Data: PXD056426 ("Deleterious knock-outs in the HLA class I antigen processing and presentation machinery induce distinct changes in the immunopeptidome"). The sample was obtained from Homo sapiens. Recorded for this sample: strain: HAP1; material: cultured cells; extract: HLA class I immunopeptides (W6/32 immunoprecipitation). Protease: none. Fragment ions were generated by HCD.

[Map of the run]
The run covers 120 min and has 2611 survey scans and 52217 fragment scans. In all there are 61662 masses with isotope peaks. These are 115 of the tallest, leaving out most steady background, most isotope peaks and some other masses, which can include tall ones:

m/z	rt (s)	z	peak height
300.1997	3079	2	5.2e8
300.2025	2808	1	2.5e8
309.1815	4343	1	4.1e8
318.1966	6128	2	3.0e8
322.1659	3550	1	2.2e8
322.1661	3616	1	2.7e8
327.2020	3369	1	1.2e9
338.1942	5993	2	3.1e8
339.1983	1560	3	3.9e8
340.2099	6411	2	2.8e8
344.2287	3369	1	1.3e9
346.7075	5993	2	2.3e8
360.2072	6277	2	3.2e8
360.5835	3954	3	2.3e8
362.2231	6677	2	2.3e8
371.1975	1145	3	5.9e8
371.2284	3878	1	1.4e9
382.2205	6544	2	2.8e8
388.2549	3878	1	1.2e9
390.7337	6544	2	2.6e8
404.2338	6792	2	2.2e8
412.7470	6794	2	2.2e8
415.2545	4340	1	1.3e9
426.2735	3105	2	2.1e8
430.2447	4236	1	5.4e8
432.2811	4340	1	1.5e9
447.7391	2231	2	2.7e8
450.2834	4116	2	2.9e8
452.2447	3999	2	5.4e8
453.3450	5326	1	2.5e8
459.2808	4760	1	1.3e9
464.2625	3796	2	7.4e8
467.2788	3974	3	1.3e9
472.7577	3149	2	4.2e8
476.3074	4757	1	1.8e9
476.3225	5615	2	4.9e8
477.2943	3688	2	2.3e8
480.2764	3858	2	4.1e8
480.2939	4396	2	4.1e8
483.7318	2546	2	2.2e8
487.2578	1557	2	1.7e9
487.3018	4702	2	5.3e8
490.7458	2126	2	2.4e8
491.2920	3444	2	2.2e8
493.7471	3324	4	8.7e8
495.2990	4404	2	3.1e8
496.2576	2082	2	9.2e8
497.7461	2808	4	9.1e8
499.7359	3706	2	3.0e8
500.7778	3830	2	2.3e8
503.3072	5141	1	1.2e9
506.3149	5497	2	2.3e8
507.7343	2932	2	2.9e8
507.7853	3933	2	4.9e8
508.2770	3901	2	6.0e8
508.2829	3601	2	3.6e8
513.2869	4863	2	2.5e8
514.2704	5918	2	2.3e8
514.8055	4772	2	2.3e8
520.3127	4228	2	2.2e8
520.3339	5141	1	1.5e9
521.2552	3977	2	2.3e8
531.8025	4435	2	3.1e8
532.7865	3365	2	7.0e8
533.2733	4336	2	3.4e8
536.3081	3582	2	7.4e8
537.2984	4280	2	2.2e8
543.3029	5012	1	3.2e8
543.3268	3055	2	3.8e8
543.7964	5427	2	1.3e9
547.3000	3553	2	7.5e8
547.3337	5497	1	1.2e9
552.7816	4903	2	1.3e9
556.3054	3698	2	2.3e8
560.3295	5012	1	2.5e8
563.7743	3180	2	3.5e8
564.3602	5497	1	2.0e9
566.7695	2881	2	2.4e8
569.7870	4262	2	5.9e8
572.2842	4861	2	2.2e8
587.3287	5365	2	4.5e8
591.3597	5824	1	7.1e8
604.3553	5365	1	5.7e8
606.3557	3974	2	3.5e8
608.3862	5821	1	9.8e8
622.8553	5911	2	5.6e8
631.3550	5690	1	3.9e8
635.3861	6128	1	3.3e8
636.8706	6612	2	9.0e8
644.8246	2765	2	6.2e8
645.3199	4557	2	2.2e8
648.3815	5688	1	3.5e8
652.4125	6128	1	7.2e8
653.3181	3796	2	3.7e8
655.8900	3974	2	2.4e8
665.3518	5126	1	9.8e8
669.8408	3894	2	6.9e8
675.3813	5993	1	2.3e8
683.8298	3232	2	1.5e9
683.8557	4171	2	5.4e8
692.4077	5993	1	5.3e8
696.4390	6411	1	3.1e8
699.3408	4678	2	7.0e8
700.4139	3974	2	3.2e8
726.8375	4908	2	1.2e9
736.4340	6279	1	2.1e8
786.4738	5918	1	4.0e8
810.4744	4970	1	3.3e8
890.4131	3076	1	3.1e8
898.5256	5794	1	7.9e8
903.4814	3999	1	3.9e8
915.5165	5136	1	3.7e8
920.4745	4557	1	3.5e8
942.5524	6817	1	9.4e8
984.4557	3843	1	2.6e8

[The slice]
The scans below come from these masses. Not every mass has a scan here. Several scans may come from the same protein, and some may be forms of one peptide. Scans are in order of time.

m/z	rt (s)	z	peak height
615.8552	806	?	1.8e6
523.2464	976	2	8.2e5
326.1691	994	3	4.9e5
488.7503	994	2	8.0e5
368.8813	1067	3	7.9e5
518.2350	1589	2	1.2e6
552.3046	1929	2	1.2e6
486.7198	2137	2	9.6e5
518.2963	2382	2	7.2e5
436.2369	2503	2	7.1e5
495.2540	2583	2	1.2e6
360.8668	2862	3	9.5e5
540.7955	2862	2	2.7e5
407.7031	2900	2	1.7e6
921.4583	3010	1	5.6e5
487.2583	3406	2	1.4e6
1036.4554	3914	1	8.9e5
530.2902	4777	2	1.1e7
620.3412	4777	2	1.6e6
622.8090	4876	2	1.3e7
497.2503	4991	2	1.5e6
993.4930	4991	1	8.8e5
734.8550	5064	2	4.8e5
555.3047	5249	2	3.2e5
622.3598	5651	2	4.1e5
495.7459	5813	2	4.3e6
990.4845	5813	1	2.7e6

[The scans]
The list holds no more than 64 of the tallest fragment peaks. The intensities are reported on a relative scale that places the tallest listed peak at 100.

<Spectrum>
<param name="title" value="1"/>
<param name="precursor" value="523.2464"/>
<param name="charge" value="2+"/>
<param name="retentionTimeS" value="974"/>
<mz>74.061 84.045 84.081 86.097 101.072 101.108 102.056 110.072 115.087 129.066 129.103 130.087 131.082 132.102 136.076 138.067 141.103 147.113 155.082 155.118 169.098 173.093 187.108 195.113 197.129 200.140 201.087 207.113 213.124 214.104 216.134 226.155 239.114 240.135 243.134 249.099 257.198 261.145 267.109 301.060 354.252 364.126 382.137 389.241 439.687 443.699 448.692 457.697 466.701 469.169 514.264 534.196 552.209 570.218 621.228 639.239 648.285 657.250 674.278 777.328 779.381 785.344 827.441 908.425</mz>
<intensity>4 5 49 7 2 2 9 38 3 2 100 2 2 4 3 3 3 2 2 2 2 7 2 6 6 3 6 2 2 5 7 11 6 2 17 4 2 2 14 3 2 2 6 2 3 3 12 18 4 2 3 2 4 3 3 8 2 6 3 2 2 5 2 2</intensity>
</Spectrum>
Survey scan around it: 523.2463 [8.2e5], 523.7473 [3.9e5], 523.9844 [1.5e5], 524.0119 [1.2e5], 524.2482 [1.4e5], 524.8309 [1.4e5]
Proposed peptides:
#1 HEDSTSKEL [0.99]
From: Trafficking protein particle complex subunit 9 (TRAPPC9, Q96Q05)
Explained peaks: 132.102 [y1] | 261.145 [y2] | 389.241 [y3] | 779.381 [y7] | 908.425 [y8] | 267.109 [b2] | 382.137 [b3] | 469.169 [b4] | 570.218 [b5] | 657.250 [b6] | 785.344 [b7] | 457.697 [b8(2+)] | 243.134 [y2-H2O] | 249.099 [b2-H2O] | 364.126 [b3-H2O] | 552.209 [b5-H2O] | 639.239 [b6-H2O] | 448.692 [b8-H2O(2+)] | 239.114 [a2] | 74.061 [T immonium] | 84.045 [E-H2O immonium] | 84.081 [K-NH3 immonium] | 86.097 [L/I immonium] | 101.108 [K immonium] | 102.056 [E immonium] | 110.072 [H immonium]

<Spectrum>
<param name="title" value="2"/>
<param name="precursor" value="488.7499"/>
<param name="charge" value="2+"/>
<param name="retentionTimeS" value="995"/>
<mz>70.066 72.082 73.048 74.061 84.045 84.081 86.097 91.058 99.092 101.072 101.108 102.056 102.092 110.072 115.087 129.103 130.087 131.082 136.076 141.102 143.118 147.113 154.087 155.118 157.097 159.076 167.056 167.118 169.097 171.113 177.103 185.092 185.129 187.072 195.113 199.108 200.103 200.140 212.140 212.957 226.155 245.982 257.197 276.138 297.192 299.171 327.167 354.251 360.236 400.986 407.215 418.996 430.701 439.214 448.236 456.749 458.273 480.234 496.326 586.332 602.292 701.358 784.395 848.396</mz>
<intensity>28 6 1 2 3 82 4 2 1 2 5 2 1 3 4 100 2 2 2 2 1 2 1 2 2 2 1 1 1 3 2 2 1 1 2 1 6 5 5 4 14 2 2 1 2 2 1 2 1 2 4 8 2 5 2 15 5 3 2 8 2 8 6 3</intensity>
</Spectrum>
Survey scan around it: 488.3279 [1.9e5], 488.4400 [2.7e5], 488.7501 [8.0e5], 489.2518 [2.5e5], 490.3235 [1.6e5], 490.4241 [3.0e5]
Proposed peptides:
#1 KM[+15.9949]DGAPSRV [0.99]
From: Polypyrimidine tract-binding protein 2 (PTBP2, Q9UKA9)
Explained peaks: 458.273 [y4] | 586.332 [y6] | 701.358 [y7] | 848.396 [y8] | 276.138 [b2] | 784.395 [y8-CH4SO] | 212.140 [b2-CH4SO] | 327.167 [b3-CH4SO] | 101.108 [a1] | 456.749 [precursor-CH4SO(2+)] | 480.234 [precursor-NH3(2+)] | 70.066 [P immonium] | 72.082 [V immonium] | 84.081 [K-NH3 immonium]

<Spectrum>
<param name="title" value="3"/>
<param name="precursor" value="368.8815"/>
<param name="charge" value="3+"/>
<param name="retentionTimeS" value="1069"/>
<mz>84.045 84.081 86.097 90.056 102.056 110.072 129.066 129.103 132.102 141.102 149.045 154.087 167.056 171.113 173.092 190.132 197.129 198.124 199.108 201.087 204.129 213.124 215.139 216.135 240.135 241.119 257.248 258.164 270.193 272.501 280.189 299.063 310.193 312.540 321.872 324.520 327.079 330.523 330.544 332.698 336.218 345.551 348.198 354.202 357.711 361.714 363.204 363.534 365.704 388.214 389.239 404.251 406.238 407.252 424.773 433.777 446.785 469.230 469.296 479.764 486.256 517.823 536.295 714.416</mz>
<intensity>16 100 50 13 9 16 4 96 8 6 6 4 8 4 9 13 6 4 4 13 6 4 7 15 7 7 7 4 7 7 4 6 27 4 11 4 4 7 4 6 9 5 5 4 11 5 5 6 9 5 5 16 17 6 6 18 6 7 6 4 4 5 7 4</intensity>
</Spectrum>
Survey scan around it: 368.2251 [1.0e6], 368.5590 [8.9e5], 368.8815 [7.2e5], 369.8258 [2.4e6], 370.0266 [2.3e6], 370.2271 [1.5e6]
Proposed peptides:
#1 KELDSKSKGL [0.90]
From: Acyl-CoA:lysophosphatidylglycerol acyltransferase 1 (LPGAT1, Q92604)
Explained peaks: 132.102 [y1] | 404.251 [y4] | 310.193 [y6(2+)] | 486.256 [b4] | 171.113 [y2-H2O] | 258.164 [y5-NH3(2+)] | 479.764 [y9-H2O(2+)] | 240.135 [b2-H2O] | 241.119 [b2-NH3] | 354.202 [b3-NH3] | 469.230 [b4-NH3] | 363.204 [precursor-NH3(3+)] | 84.045 [E-H2O immonium] | 84.081 [K-NH3 immonium] | 86.097 [L/I immonium] | 102.056 [E immonium]

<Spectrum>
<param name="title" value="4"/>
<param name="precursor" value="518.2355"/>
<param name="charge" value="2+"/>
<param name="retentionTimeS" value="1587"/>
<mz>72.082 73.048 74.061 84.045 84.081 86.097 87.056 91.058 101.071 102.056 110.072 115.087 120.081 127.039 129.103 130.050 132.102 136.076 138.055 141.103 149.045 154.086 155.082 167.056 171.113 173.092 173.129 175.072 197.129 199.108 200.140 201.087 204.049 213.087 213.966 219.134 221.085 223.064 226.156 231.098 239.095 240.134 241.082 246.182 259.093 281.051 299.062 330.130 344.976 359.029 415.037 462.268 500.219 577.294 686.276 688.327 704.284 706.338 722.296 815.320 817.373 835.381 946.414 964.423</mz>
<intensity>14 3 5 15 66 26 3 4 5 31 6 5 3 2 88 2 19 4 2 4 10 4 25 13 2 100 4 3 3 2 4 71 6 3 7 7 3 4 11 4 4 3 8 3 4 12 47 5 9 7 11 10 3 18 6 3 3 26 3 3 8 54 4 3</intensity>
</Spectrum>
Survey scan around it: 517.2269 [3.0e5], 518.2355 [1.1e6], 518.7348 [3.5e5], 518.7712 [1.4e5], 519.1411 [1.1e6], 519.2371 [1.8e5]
Proposed peptides:
#1 AEEEDRSSL [0.99]
From: RNA-binding E3 ubiquitin-protein ligase MEX3C (MEX3C, Q5U5Q3)
Explained peaks: 132.102 [y1] | 219.134 [y2] | 462.268 [y4] | 577.294 [y5] | 706.338 [y6] | 835.381 [y7] | 964.423 [y8] | 201.087 [b2] | 330.130 [b3] | 688.327 [y6-H2O] | 817.373 [y7-H2O] | 946.414 [y8-H2O] | 173.092 [a2] | 175.072 [SS internal] | 231.098 [EE-CO internal] | 241.082 [EE-H2O internal] | 259.093 [EE internal] | 84.045 [E-H2O immonium] | 86.097 [L/I immonium] | 102.056 [E immonium]

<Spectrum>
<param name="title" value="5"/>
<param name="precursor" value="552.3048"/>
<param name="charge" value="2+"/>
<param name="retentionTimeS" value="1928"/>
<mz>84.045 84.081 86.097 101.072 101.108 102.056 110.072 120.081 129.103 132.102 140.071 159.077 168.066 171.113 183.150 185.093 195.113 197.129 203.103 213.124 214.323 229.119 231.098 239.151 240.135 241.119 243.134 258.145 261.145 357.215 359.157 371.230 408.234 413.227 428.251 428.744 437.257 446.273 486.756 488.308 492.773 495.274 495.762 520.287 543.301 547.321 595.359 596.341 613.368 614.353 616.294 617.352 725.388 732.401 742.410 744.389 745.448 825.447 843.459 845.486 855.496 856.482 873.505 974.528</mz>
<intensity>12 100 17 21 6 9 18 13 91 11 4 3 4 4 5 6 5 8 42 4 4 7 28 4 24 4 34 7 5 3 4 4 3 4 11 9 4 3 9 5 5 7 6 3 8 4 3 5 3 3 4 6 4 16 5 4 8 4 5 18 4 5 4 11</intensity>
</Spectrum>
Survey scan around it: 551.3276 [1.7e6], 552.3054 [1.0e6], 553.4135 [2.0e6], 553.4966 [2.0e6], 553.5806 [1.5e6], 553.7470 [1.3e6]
Proposed peptides:
#1 TEQKEKVEL [0.99]
From: Protein DBF4 homolog A (DBF4, Q9UBU7)
Explained peaks: 132.102 [y1] | 261.145 [y2] | 488.308 [y4] | 617.352 [y5] | 745.448 [y6] | 873.505 [y7] | 437.257 [y7(2+)] | 231.098 [b2] | 359.157 [b3] | 616.294 [b5] | 744.389 [b6] | 843.459 [b7] | 486.756 [b8(2+)] | 243.134 [y2-H2O] | 855.496 [y7-H2O] | 856.482 [y7-NH3] | 428.251 [y7-H2O(2+)] | 428.744 [y7-NH3(2+)] | 492.773 [y8-H2O(2+)] | 825.447 [b7-H2O] | 413.227 [b7-H2O(2+)] | 203.103 [a2] | 543.301 [precursor-H2O(2+)] | 357.215 [EKV internal] | 84.045 [E-H2O immonium] | 84.081 [K-NH3 immonium] | 86.097 [L/I immonium] | 101.072 [Q immonium] | 101.108 [K immonium] | 102.056 [E immonium]

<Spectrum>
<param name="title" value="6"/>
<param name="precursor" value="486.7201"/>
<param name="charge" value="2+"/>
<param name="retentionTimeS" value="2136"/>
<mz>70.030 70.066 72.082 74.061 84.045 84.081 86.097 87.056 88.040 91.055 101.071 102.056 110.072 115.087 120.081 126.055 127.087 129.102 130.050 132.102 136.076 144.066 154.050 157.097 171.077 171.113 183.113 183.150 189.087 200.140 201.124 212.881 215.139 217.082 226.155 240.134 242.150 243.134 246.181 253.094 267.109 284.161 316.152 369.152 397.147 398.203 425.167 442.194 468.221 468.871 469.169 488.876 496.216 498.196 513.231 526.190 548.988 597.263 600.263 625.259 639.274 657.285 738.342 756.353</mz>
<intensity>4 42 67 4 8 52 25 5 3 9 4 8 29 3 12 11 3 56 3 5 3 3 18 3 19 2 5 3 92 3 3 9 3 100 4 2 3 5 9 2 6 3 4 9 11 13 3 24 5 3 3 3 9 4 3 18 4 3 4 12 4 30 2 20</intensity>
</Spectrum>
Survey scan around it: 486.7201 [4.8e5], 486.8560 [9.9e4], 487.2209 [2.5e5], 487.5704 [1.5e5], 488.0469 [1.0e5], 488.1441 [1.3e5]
Proposed peptides:
#1 SEVGSDHEL [0.99]
From: Cyclin-dependent kinase 5 activator 1 (CDK5R1, Q15078)
Explained peaks: 132.102 [y1] | 398.203 [y3] | 513.231 [y4] | 600.263 [y5] | 657.285 [y6] | 756.353 [y7] | 217.082 [b2] | 316.152 [b3] | 243.134 [y2-H2O] | 639.274 [y6-H2O] | 738.342 [y7-H2O] | 442.194 [b5-H2O] | 189.087 [a2] | 129.102 [VG-CO internal] | 157.097 [VG internal] | 253.094 [DH internal] | 267.109 [HE internal] | 397.147 [GSDH internal] | 469.169 [SDHE internal] | 72.082 [V immonium] | 84.045 [E-H2O immonium] | 86.097 [L/I immonium] | 88.040 [D immonium] | 102.056 [E immonium] | 110.072 [H immonium]

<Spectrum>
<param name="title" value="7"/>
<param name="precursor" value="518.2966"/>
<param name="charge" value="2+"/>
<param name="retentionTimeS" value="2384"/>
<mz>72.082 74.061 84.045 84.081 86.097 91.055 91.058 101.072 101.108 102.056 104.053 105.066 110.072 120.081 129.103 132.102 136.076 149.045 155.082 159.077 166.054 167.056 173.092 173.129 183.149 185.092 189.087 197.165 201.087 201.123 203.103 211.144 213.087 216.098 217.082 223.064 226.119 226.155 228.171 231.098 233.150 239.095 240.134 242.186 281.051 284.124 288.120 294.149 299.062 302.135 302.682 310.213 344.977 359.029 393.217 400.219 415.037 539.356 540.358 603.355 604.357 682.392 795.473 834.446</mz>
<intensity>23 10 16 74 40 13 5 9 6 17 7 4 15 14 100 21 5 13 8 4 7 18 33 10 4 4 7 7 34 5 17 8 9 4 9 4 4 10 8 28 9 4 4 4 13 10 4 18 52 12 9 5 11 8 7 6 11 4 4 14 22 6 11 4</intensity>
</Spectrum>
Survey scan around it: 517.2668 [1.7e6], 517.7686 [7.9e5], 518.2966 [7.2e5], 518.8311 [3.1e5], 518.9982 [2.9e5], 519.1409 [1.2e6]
Proposed peptides:
#1 KEAKFAQTL [0.45]
#2 anything else [0.55]
From: Protein DBF4 homolog A (DBF4, Q9UBU7), if the peptide is right
Explained peaks: 132.102 [y1] | 233.150 [y2] | 604.357 [b5] | 302.682 [b5(2+)] | 240.134 [b2-H2O] | 393.217 [b7-H2O(2+)] | 101.108 [a1] | 74.061 [T immonium] | 84.045 [E-H2O immonium] | 84.081 [K-NH3 immonium] | 86.097 [L/I immonium] | 101.072 [Q immonium] | 102.056 [E immonium] | 120.081 [F immonium]

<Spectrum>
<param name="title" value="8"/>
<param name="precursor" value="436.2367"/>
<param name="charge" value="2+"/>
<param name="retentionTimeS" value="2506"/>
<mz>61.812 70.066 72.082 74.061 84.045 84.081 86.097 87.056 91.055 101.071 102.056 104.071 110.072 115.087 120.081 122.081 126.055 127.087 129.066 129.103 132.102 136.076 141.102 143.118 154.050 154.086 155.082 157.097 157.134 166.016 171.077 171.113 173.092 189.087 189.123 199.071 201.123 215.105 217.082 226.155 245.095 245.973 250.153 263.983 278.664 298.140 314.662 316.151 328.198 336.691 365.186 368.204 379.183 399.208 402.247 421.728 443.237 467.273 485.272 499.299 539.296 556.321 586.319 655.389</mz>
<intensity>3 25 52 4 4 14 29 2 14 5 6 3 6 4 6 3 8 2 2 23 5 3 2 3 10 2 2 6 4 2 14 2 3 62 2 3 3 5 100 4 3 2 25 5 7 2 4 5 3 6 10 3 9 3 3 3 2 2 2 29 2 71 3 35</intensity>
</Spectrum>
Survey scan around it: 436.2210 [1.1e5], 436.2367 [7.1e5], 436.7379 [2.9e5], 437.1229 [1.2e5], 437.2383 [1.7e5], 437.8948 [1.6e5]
Proposed peptides: no reliable match

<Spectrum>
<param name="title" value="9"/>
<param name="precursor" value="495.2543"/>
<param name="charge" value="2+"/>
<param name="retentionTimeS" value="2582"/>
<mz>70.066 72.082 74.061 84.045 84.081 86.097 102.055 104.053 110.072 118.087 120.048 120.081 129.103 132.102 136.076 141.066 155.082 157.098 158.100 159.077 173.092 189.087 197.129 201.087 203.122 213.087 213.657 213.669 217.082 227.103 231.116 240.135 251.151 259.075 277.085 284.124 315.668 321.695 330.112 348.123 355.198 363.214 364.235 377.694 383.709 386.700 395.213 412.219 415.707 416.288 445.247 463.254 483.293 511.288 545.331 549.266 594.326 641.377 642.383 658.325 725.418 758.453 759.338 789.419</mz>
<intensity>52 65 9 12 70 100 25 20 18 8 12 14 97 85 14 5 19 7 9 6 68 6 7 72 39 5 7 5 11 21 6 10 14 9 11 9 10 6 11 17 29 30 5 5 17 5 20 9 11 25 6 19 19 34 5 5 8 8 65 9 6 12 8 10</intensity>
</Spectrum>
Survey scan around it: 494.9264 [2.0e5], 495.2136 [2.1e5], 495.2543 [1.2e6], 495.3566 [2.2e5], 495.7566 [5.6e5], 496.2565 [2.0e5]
Proposed peptides:
#1 AEM[+15.9949]PEKGVL [0.99]
From: Forkhead box protein O3B (FOXO3B, A0A2Z4LIS9) (or a close relative)
Explained peaks: 132.102 [y1] | 416.288 [y4] | 545.331 [y5] | 642.383 [y6] | 321.695 [y6(2+)] | 789.419 [y7] | 395.213 [y7(2+)] | 201.087 [b2] | 348.123 [b3] | 759.338 [b7] | 725.418 [y7-CH4SO] | 363.214 [y7-CH4SO(2+)] | 386.700 [y7-NH3(2+)] | 284.124 [b3-CH4SO] | 330.112 [b3-H2O] | 173.092 [a2] | 463.254 [precursor-CH4SO(2+)] | 129.103 [GV-CO internal] | 157.098 [GV internal] | 227.103 [PE internal] | 259.075 [EM[+15.9949]-H2O internal] | 277.085 [EM[+15.9949] internal] | 355.198 [PEK internal] | 412.219 [PEKG internal] | 511.288 [PEKGV internal] | 70.066 [P immonium] | 72.082 [V immonium] | 84.045 [E-H2O immonium] | 84.081 [K-NH3 immonium] | 86.097 [L/I immonium] | 102.055 [E immonium] | 104.053 [M immonium]

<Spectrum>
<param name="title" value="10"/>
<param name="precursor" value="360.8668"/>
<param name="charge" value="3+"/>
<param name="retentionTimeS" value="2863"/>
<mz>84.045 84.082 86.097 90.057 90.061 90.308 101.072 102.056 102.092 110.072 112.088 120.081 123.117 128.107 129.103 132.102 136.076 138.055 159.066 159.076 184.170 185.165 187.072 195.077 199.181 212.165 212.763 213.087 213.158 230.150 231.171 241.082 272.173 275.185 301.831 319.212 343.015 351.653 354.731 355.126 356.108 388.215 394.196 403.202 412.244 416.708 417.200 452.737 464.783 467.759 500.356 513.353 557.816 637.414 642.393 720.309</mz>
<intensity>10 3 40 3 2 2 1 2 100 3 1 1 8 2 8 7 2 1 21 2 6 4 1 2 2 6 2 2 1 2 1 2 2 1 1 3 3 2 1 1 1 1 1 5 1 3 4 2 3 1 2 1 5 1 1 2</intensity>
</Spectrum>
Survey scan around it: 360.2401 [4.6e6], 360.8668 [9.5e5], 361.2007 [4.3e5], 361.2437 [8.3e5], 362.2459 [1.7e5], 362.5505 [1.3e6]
Proposed peptides:
#1 QEDAHRIVL [0.99]
From: Patatin-like phospholipase domain-containing protein 6 (PNPLA6, Q8IY17)
Explained peaks: 132.102 [y1] | 231.171 [y2] | 500.356 [y4] | 637.414 [y5] | 319.212 [y5(2+)] | 354.731 [y6(2+)] | 412.244 [y7(2+)] | 213.158 [y2-H2O] | 467.759 [y8-H2O(2+)] | 241.082 [b2-NH3] | 355.126 [b3-H2O] | 356.108 [b3-NH3] | 720.309 [b6-NH3] | 416.708 [b7-H2O(2+)] | 417.200 [b7-NH3(2+)] | 101.072 [a1] | 84.045 [E-H2O immonium] | 86.097 [L/I immonium] | 102.056 [E immonium] | 110.072 [H immonium] | 112.088 [R-NH3 immonium]

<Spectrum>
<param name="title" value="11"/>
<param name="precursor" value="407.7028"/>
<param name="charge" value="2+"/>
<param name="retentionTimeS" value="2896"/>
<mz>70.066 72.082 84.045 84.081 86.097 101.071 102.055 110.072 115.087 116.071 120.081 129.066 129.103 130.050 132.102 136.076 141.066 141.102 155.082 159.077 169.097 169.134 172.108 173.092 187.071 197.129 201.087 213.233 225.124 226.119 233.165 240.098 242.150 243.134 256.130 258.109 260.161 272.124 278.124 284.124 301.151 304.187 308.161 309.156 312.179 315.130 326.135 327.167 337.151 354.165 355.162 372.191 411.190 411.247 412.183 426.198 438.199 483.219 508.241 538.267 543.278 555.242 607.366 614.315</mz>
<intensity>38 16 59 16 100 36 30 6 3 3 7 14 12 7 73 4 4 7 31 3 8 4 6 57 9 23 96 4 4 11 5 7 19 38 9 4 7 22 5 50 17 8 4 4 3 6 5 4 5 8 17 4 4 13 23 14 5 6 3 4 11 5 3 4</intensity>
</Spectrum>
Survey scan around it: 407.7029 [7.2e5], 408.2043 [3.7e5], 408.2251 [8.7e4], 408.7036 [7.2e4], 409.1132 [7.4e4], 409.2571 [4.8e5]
Proposed peptides:
#1 AEAPGEQL [0.75]
#2 anything else [0.25]
From: UPF0449 protein C19orf25 (C19orf25, Q9UFG5), if the peptide is right
Explained peaks: 132.102 [y1] | 260.161 [y2] | 543.278 [y5] | 614.315 [y6] | 201.087 [b2] | 272.124 [b3] | 426.198 [b5] | 555.242 [b6] | 242.150 [y2-H2O] | 243.134 [y2-NH3] | 173.092 [a2] | 141.102 [AP-CO internal] | 155.082 [PG internal] | 159.077 [GE-CO internal] | 169.097 [AP internal] | 187.071 [GE internal] | 226.119 [APG internal] | 240.098 [EQ-H2O internal] | 258.109 [EQ internal] | 284.124 [PGE internal] | 315.130 [GEQ internal] | 355.162 [EAPG internal] | 412.183 [PGEQ internal] | 70.066 [P immonium] | 84.045 [E-H2O immonium] | 86.097 [L/I immonium] | 101.071 [Q immonium] | 102.055 [E immonium]

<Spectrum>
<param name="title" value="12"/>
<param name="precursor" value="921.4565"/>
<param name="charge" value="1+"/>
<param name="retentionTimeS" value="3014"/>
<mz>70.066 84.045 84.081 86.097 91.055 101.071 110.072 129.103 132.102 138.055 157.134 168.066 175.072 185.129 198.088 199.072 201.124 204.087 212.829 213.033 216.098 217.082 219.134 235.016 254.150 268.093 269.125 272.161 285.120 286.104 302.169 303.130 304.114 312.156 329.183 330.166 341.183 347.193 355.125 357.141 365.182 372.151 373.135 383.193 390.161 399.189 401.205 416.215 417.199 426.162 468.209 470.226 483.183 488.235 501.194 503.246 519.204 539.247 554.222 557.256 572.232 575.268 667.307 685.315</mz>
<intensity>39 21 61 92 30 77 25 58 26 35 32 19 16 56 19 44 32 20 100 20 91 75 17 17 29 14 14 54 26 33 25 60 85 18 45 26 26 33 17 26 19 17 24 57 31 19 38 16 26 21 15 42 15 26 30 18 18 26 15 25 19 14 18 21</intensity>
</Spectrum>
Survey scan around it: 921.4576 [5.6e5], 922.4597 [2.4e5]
Proposed peptides:
#1 ALSESSQSL [0.98]
From: Protein SERAC1 (SERAC1, Q96JX3)
Explained peaks: 132.102 [y1] | 219.134 [y2] | 347.193 [y3] | 185.129 [b2] | 272.161 [b3] | 401.205 [b4] | 488.235 [b5] | 575.268 [b6] | 201.124 [y2-H2O] | 329.183 [y3-H2O] | 416.215 [y4-H2O] | 417.199 [y4-NH3] | 503.246 [y5-H2O] | 383.193 [b4-H2O] | 470.226 [b5-H2O] | 557.256 [b6-H2O] | 685.315 [b7-H2O] | 157.134 [a2] | 285.120 [SSQ-H2O internal] | 286.104 [SES-H2O internal] | 303.130 [SSQ internal] | 304.114 [SES internal] | 312.156 [LSE-H2O internal] | 330.166 [LSE internal] | 390.161 [SSQS internal] | 84.045 [E-H2O immonium] | 86.097 [L/I immonium] | 101.071 [Q immonium]

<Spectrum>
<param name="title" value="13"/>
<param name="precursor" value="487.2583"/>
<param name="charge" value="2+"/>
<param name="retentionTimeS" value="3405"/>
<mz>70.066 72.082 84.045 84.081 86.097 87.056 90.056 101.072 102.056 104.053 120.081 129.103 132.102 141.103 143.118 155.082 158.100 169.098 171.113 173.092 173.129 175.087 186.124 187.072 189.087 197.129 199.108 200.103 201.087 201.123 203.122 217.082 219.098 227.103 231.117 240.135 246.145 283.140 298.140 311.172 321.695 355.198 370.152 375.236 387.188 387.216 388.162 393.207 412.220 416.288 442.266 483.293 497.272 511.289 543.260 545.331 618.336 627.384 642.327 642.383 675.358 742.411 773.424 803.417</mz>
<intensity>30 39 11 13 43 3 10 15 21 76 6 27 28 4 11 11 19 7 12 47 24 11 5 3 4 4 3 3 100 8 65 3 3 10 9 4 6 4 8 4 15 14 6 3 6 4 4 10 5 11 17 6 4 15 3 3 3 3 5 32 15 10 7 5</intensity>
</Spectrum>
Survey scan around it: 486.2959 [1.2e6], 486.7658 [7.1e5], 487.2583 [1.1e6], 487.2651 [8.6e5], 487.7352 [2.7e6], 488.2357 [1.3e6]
Compared with scan 9, the neutral mass is about 15.99 Da lighter. Recurring here: scan 9's b2, y1, y4, y5, y6 and y6(2+). Shifted by that mass, divided by the ion's charge: scan 9's y7 to 773.424, y7(2+) to 387.216.
Proposed peptides:
#1 AEMPEKGVL [0.99]
From: Forkhead box protein O3B (FOXO3B, A0A2Z4LIS9) (or a close relative)
Explained peaks: 132.102 [y1] | 416.288 [y4] | 545.331 [y5] | 642.383 [y6] | 321.695 [y6(2+)] | 773.424 [y7] | 387.216 [y7(2+)] | 201.087 [b2] | 173.092 [a2] | 186.124 [KG internal] | 199.108 [PE-CO internal] | 227.103 [PE internal] | 355.198 [PEK internal] | 412.220 [PEKG internal] | 511.289 [PEKGV internal] | 70.066 [P immonium] | 72.082 [V immonium] | 84.045 [E-H2O immonium] | 84.081 [K-NH3 immonium] | 86.097 [L/I immonium] | 102.056 [E immonium] | 104.053 [M immonium]

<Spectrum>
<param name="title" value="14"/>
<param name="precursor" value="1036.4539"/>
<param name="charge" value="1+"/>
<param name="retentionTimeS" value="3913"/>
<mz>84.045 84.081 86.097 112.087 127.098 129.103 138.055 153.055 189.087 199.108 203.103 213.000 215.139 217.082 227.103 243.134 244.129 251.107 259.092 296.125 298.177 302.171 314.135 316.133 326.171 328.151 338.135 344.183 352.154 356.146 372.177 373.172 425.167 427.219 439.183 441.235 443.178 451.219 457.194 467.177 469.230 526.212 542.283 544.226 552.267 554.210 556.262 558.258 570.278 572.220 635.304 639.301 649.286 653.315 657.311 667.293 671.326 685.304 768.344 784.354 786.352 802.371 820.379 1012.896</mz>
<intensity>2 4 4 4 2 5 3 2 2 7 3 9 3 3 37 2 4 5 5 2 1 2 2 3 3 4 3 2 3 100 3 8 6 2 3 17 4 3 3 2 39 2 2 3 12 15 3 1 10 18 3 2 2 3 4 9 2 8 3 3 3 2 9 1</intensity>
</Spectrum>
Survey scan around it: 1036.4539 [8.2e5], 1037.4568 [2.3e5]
Proposed peptides:
#1 SEPEEITTM [0.99]
From: Cleavage and polyadenylation specificity factor subunit 3 (CPSF3, Q9UKF6)
Explained peaks: 251.107 [y2] | 352.154 [y3] | 820.379 [y7] | 217.082 [b2] | 314.135 [b3] | 443.178 [b4] | 572.220 [b5] | 685.304 [b6] | 786.352 [b7] | 802.371 [y7-H2O] | 425.167 [b4-H2O] | 554.210 [b5-H2O] | 667.293 [b6-H2O] | 768.344 [b7-H2O] | 189.087 [a2] | 544.226 [a5] | 657.311 [a6] | 326.171 [EIT-H2O internal] | 338.135 [EPE-H2O internal] | 344.183 [EIT internal] | 356.146 [EPE internal] | 372.177 [EEI internal] | 469.230 [PEEI internal] | 570.278 [PEEIT internal] | 671.326 [PEEITT internal] | 84.045 [E-H2O immonium] | 86.097 [L/I immonium]

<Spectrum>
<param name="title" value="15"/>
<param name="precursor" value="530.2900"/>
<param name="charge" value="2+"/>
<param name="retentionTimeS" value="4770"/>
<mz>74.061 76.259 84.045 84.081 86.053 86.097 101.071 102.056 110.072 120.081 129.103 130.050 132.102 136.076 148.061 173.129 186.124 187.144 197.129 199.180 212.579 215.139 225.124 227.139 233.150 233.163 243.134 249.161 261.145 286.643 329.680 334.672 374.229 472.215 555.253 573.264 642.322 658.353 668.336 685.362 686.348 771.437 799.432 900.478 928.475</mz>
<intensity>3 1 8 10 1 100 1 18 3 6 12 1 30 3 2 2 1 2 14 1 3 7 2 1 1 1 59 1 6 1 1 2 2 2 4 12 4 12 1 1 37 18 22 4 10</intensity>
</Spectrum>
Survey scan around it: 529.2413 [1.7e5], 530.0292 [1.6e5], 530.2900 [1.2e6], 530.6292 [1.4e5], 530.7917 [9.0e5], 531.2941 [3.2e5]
Proposed peptides:
#1 REGETIIEL [0.65]
#2 EDARTILEL [0.35]
The evidence is split between these peptides.
From: Leukocyte surface antigen CD47 (CD47, Q08722), if the peptide is right
Explained peaks (best match): 132.102 [y1] | 261.145 [y2] | 374.229 [y3] | 472.215 [b4] | 573.264 [b5] | 686.348 [b6] | 799.432 [b7] | 928.475 [b8] | 243.134 [y2-H2O] | 555.253 [b5-H2O] | 668.336 [b6-H2O] | 334.672 [b6-H2O(2+)] | 658.353 [a6] | 771.437 [a7] | 900.478 [a8] | 187.144 [TI-CO internal] | 197.129 [TI-H2O internal] | 215.139 [TI internal] | 74.061 [T immonium] | 84.045 [E-H2O immonium] | 86.097 [L/I immonium] | 102.056 [E immonium]

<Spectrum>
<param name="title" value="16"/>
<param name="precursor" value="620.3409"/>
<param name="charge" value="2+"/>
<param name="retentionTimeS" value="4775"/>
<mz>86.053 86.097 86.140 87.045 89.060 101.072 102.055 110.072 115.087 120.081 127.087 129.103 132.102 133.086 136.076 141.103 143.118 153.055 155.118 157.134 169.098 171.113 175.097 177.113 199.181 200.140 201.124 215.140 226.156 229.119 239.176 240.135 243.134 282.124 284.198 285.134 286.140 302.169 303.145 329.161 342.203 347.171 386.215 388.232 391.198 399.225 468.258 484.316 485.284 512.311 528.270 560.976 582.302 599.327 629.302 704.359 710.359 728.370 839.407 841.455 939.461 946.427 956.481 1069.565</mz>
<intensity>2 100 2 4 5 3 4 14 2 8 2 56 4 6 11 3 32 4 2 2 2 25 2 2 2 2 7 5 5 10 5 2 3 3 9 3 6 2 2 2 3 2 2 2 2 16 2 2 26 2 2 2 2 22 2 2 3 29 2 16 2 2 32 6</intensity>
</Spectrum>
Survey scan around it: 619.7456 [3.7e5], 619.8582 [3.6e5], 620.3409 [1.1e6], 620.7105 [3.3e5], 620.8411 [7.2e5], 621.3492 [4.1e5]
Proposed peptides:
#1 GLIDIENPNRV [0.99]
From: 28 kDa heat- and acid-stable phosphoprotein (PDAP1, Q13442)
Explained peaks: 388.232 [y3] | 485.284 [y4] | 599.327 [y5] | 728.370 [y6] | 841.455 [y7] | 956.481 [y8] | 1069.565 [y9] | 171.113 [b2] | 284.198 [b3] | 399.225 [b4] | 512.311 [b5] | 468.258 [y4-NH3] | 582.302 [y5-NH3] | 710.359 [y6-H2O] | 939.461 [y8-NH3] | 143.118 [a2] | 484.316 [a5] | 201.124 [ID-CO internal] | 215.140 [IE-CO internal] | 229.119 [ID internal] | 243.134 [IE internal] | 342.203 [LID internal] | 86.097 [L/I immonium] | 102.055 [E immonium]

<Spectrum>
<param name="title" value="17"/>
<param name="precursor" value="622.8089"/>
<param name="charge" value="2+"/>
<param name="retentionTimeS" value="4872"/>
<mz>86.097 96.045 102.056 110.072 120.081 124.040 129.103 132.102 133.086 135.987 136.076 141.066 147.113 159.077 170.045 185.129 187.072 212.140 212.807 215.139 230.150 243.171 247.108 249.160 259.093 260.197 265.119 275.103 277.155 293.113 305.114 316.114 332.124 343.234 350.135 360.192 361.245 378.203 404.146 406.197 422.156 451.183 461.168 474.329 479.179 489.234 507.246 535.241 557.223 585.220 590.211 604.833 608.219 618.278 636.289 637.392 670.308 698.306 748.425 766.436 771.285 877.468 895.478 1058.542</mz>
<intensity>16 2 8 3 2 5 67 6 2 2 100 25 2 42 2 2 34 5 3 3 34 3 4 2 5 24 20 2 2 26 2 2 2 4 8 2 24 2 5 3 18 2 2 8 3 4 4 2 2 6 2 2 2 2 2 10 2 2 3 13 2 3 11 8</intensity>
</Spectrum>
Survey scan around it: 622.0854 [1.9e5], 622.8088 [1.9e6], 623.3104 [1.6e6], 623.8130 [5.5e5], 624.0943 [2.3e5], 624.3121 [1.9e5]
Proposed peptides:
#1 GEYEEYITKL [0.99]
From: Ornithine aminotransferase, mitochondrial (OAT, P04181)
Explained peaks: 132.102 [y1] | 260.197 [y2] | 361.245 [y3] | 474.329 [y4] | 637.392 [y5] | 766.436 [y6] | 895.478 [y7] | 1058.542 [y8] | 187.072 [b2] | 350.135 [b3] | 479.179 [b4] | 608.219 [b5] | 771.285 [b6] | 243.171 [y2-NH3] | 343.234 [y3-H2O] | 748.425 [y6-H2O] | 877.468 [y7-H2O] | 332.124 [b3-H2O] | 461.168 [b4-H2O] | 590.211 [b5-H2O] | 159.077 [a2] | 451.183 [a4] | 212.140 [TK-H2O internal] | 215.139 [IT internal] | 230.150 [TK internal] | 249.160 [YI-CO internal] | 259.093 [EE internal] | 265.119 [EY-CO internal] | 275.103 [EY-H2O internal] | 277.155 [YI internal] | 293.113 [EY internal] | 360.192 [YIT-H2O internal] | 378.203 [YIT internal] | 404.146 [EYE-H2O internal] | 406.197 [EYI internal] | 422.156 [EYE internal] | 507.246 [EYIT internal] | 535.241 [EEYI internal] | 585.220 [YEEY internal] | 86.097 [L/I immonium] | 102.056 [E immonium] | 136.076 [Y immonium]

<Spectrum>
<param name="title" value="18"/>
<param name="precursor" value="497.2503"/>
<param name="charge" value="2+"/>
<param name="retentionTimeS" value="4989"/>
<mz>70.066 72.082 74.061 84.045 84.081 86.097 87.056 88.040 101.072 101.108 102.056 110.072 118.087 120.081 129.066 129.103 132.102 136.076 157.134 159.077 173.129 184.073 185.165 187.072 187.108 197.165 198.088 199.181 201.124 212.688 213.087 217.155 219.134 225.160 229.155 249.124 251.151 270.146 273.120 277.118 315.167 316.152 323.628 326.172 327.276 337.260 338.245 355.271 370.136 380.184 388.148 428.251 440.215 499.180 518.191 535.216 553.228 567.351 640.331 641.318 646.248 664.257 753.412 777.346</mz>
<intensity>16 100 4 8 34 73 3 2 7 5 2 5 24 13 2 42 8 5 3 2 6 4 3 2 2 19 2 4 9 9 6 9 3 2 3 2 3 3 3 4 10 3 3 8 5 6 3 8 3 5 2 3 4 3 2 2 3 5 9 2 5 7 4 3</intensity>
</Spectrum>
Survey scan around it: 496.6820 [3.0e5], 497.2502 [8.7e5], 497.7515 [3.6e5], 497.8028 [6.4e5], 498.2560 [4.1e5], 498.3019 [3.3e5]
Proposed peptides:
#1 FEDGSQLVV [0.95]
From: Lysine-specific demethylase 4A (KDM4A, O75164)
Explained peaks: 118.087 [y1] | 217.155 [y2] | 277.118 [b2] | 664.257 [b6] | 777.346 [b7] | 518.191 [b5-H2O] | 646.248 [b6-H2O] | 249.124 [a2] | 273.120 [GSQ internal] | 388.148 [DGSQ internal] | 428.251 [SQLV internal] | 72.082 [V immonium] | 84.045 [E-H2O immonium] | 86.097 [L/I immonium] | 88.040 [D immonium] | 101.072 [Q immonium] | 102.056 [E immonium] | 120.081 [F immonium]

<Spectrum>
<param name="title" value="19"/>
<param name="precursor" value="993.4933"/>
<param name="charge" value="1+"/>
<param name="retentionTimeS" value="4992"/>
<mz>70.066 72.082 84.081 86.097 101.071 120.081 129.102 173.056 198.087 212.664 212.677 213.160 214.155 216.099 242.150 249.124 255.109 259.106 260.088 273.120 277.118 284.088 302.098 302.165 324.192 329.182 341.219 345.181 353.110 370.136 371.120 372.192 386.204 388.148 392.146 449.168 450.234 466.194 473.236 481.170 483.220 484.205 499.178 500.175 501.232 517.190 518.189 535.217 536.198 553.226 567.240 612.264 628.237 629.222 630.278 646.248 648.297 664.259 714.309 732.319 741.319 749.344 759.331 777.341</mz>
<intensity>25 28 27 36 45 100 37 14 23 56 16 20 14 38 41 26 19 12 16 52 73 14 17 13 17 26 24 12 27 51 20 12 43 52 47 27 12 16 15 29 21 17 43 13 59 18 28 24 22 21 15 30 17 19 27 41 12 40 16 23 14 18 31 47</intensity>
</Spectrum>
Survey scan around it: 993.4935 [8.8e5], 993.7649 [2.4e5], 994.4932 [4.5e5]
The same neutral mass as scan 18, at another charge and at about the same time. The peaks in common include scan 18's b2, b6 and b7.
Proposed peptides:
#1 FEDGSQLVV [0.99]
From: Lysine-specific demethylase 4A (KDM4A, O75164)
Explained peaks: 277.118 [b2] | 392.146 [b3] | 449.168 [b4] | 536.198 [b5] | 664.259 [b6] | 777.341 [b7] | 518.189 [b5-H2O] | 646.248 [b6-H2O] | 759.331 [b7-H2O] | 249.124 [a2] | 749.344 [a7] | 255.109 [GSQ-H2O internal] | 260.088 [DGS internal] | 273.120 [GSQ internal] | 284.088 [EDG-H2O internal] | 302.098 [EDG internal] | 329.182 [SQL internal] | 341.219 [QLV internal] | 386.204 [GSQL internal] | 388.148 [DGSQ internal] | 72.082 [V immonium] | 86.097 [L/I immonium] | 101.071 [Q immonium] | 120.081 [F immonium]

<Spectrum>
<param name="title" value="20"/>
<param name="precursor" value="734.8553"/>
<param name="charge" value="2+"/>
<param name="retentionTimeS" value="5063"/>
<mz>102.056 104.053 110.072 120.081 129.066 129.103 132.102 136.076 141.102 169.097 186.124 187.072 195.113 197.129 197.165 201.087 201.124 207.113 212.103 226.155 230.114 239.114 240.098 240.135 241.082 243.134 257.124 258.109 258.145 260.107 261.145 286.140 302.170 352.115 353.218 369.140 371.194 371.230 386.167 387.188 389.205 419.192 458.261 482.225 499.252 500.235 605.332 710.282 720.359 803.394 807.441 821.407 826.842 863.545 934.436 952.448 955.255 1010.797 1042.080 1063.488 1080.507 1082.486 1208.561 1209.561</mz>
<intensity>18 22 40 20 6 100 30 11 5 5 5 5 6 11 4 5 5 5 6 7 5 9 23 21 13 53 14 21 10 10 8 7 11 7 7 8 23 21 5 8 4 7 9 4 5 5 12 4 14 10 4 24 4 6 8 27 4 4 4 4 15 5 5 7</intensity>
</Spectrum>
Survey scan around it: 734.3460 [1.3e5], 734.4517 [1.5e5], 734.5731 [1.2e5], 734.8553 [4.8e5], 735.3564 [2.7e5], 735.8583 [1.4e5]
Proposed peptides:
#1 KEISFDTMQQEL [0.99]
From: Eukaryotic translation initiation factor 3 subunit M (EIF3M, Q7L2H7)
Explained peaks: 132.102 [y1] | 261.145 [y2] | 389.205 [y3] | 258.145 [b2] | 371.230 [b3] | 458.261 [b4] | 605.332 [b5] | 720.359 [b6] | 821.407 [b7] | 952.448 [b8] | 1080.507 [b9] | 1208.561 [b10] | 243.134 [y2-H2O] | 371.194 [y3-H2O] | 499.252 [y4-H2O] | 500.235 [y4-NH3] | 240.135 [b2-H2O] | 353.218 [b3-H2O] | 803.394 [b7-H2O] | 934.436 [b8-H2O] | 1063.488 [b9-NH3] | 201.124 [IS internal] | 230.114 [QE-CO internal] | 240.098 [QE-H2O internal] | 257.124 [QQ internal] | 258.109 [QE internal] | 260.107 [MQ internal] | 386.167 [QQE internal] | 102.056 [E immonium] | 104.053 [M immonium] | 120.081 [F immonium] | 1209.561 [b10 isotope]

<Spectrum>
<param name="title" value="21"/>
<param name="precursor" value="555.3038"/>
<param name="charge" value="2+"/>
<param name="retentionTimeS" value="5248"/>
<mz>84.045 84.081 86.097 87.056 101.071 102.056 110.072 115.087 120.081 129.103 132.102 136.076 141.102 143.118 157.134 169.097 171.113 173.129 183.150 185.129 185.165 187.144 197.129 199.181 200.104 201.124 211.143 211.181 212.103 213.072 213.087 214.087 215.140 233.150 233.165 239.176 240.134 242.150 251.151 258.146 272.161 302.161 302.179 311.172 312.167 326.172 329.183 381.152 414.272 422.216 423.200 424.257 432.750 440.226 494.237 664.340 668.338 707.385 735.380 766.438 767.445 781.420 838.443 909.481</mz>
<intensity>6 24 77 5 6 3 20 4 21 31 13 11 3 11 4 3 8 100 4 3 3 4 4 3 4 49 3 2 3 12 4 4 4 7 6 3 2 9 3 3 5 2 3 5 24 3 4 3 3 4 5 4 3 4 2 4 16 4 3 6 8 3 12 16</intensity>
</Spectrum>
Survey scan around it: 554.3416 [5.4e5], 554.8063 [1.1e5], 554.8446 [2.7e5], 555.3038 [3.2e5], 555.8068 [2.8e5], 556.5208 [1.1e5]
Proposed peptides:
#1 SLAGLLDQHGV [0.99]
From: Prostamide/prostaglandin F synthase (PRXL2B, Q8TBF2)
Explained peaks: 312.167 [y3] | 440.226 [y4] | 668.338 [y6] | 781.420 [y7] | 838.443 [y8] | 909.481 [y9] | 201.124 [b2] | 272.161 [b3] | 329.183 [b4] | 422.216 [y4-H2O] | 423.200 [y4-NH3] | 311.172 [b4-H2O] | 424.257 [b5-H2O] | 173.129 [a2] | 143.118 [GL-CO internal] | 157.134 [LA-CO internal] | 171.113 [GL internal] | 185.129 [LA internal] | 242.150 [LAG internal] | 381.152 [DQH internal] | 494.237 [LDQH internal] | 84.045 [Q-NH3 immonium] | 86.097 [L/I immonium] | 101.071 [Q immonium] | 110.072 [H immonium]

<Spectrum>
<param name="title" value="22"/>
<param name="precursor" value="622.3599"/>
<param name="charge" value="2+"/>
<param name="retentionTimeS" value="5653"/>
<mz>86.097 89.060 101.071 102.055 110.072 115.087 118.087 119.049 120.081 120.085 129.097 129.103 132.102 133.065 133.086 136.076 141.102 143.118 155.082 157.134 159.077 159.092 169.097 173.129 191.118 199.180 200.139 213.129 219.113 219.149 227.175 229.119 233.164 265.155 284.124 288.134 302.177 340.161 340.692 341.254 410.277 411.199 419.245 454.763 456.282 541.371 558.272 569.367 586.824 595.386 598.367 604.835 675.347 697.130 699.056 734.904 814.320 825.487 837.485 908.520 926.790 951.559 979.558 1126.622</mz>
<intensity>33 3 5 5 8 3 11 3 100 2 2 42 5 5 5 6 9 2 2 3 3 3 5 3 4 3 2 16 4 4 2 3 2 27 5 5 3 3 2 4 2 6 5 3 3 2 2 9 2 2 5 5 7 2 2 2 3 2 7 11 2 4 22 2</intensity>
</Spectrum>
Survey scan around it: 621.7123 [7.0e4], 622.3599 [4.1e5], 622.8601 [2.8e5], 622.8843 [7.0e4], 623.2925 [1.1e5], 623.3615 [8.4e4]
Proposed peptides:
#1 KVIDLPGGGAAFV [0.95]
From: Fructosamine-3-kinase (FN3K, Q9H479)
Explained peaks: 118.087 [y1] | 265.155 [y2] | 675.347 [y8] | 341.254 [b3] | 456.282 [b4] | 569.367 [b5] | 837.485 [b9] | 419.245 [b9(2+)] | 908.520 [b10] | 454.763 [b10(2+)] | 979.558 [b11] | 1126.622 [b12] | 541.371 [a5] | 951.559 [a11] | 155.082 [PG internal] | 191.118 [AF-CO internal] | 219.113 [AF internal] | 229.119 [ID internal] | 340.161 [PGGGA internal] | 411.199 [PGGGAA internal] | 86.097 [L/I immonium] | 120.081 [F immonium]

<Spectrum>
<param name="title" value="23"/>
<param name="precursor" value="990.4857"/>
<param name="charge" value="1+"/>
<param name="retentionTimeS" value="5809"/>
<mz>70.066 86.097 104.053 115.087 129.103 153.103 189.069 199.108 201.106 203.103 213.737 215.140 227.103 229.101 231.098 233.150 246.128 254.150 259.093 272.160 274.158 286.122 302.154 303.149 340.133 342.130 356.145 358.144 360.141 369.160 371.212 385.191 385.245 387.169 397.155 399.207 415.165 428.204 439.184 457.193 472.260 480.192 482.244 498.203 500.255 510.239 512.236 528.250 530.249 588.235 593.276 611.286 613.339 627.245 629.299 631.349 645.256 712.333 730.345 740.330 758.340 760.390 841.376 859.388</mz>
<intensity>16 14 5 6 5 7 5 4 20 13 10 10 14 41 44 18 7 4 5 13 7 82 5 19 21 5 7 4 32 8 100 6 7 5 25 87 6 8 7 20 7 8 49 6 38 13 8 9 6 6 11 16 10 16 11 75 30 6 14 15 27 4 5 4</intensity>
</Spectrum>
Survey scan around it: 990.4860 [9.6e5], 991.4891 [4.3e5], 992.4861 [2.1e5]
Proposed peptides:
#1 TEEPMGITL [0.99]
From: 55 kDa erythrocyte membrane protein (MPP1, Q00013)
Explained peaks: 233.150 [y2] | 631.349 [y6] | 760.390 [y7] | 231.098 [b2] | 360.141 [b3] | 457.193 [b4] | 588.235 [b5] | 645.256 [b6] | 758.340 [b7] | 859.388 [b8] | 215.140 [y2-H2O] | 385.245 [y4-H2O] | 613.339 [y6-H2O] | 439.184 [b4-H2O] | 627.245 [b6-H2O] | 740.330 [b7-H2O] | 841.376 [b8-H2O] | 203.103 [a2] | 730.345 [a7] | 254.150 [GIT-H2O internal] | 272.160 [GIT internal] | 286.122 [PMG internal] | 302.154 [MGI internal] | 340.133 [EPM-H2O internal] | 356.145 [EEP internal] | 358.144 [EPM internal] | 399.207 [PMGI internal] | 415.165 [EPMG internal] | 500.255 [PMGIT internal] | 70.066 [P immonium] | 86.097 [L/I immonium] | 104.053 [M immonium]

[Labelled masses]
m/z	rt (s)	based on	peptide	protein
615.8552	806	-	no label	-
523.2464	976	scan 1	HEDSTSKEL	TRAPPC9
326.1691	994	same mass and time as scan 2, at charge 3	KM[+15.9949]DGAPSRV	PTBP2
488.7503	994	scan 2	KM[+15.9949]DGAPSRV	PTBP2
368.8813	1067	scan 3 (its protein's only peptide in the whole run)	KELDSKSKGL	LPGAT1 (rests on one peptide)
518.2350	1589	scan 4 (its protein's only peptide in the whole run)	AEEEDRSSL	MEX3C (rests on one peptide)
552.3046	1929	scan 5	TEQKEKVEL	DBF4
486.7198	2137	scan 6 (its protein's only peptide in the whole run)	SEVGSDHEL	CDK5R1 (rests on one peptide)
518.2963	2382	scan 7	KEAKFAQTL (only a guess)	DBF4, if the peptide is right
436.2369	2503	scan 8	no label	-
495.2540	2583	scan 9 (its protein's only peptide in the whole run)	AEM[+15.9949]PEKGVL	FOXO3B (or a close relative) (rests on one peptide)
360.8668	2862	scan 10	QEDAHRIVL	PNPLA6
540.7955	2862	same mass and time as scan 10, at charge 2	QEDAHRIVL	PNPLA6
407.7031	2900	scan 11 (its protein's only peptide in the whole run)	AEAPGEQL (uncertain)	C19orf25, if the peptide is right (rests on one peptide)
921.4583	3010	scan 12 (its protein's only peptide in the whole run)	ALSESSQSL	SERAC1 (rests on one peptide)
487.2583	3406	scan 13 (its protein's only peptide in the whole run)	AEMPEKGVL	FOXO3B (or a close relative) (rests on one peptide)
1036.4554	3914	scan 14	SEPEEITTM	CPSF3
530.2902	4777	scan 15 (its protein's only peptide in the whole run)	REGETIIEL (uncertain)	CD47, if the peptide is right (rests on one peptide)
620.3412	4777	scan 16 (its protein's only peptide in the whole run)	GLIDIENPNRV	PDAP1 (rests on one peptide)
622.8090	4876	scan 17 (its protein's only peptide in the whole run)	GEYEEYITKL	OAT (rests on one peptide)
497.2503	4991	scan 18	FEDGSQLVV	KDM4A
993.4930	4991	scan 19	FEDGSQLVV	KDM4A
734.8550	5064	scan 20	KEISFDTMQQEL	EIF3M
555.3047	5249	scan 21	SLAGLLDQHGV	PRXL2B
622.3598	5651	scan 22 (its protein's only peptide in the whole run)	KVIDLPGGGAAFV	FN3K (rests on one peptide)
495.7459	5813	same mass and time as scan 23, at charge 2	TEEPMGITL	MPP1
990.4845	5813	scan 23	TEEPMGITL	MPP1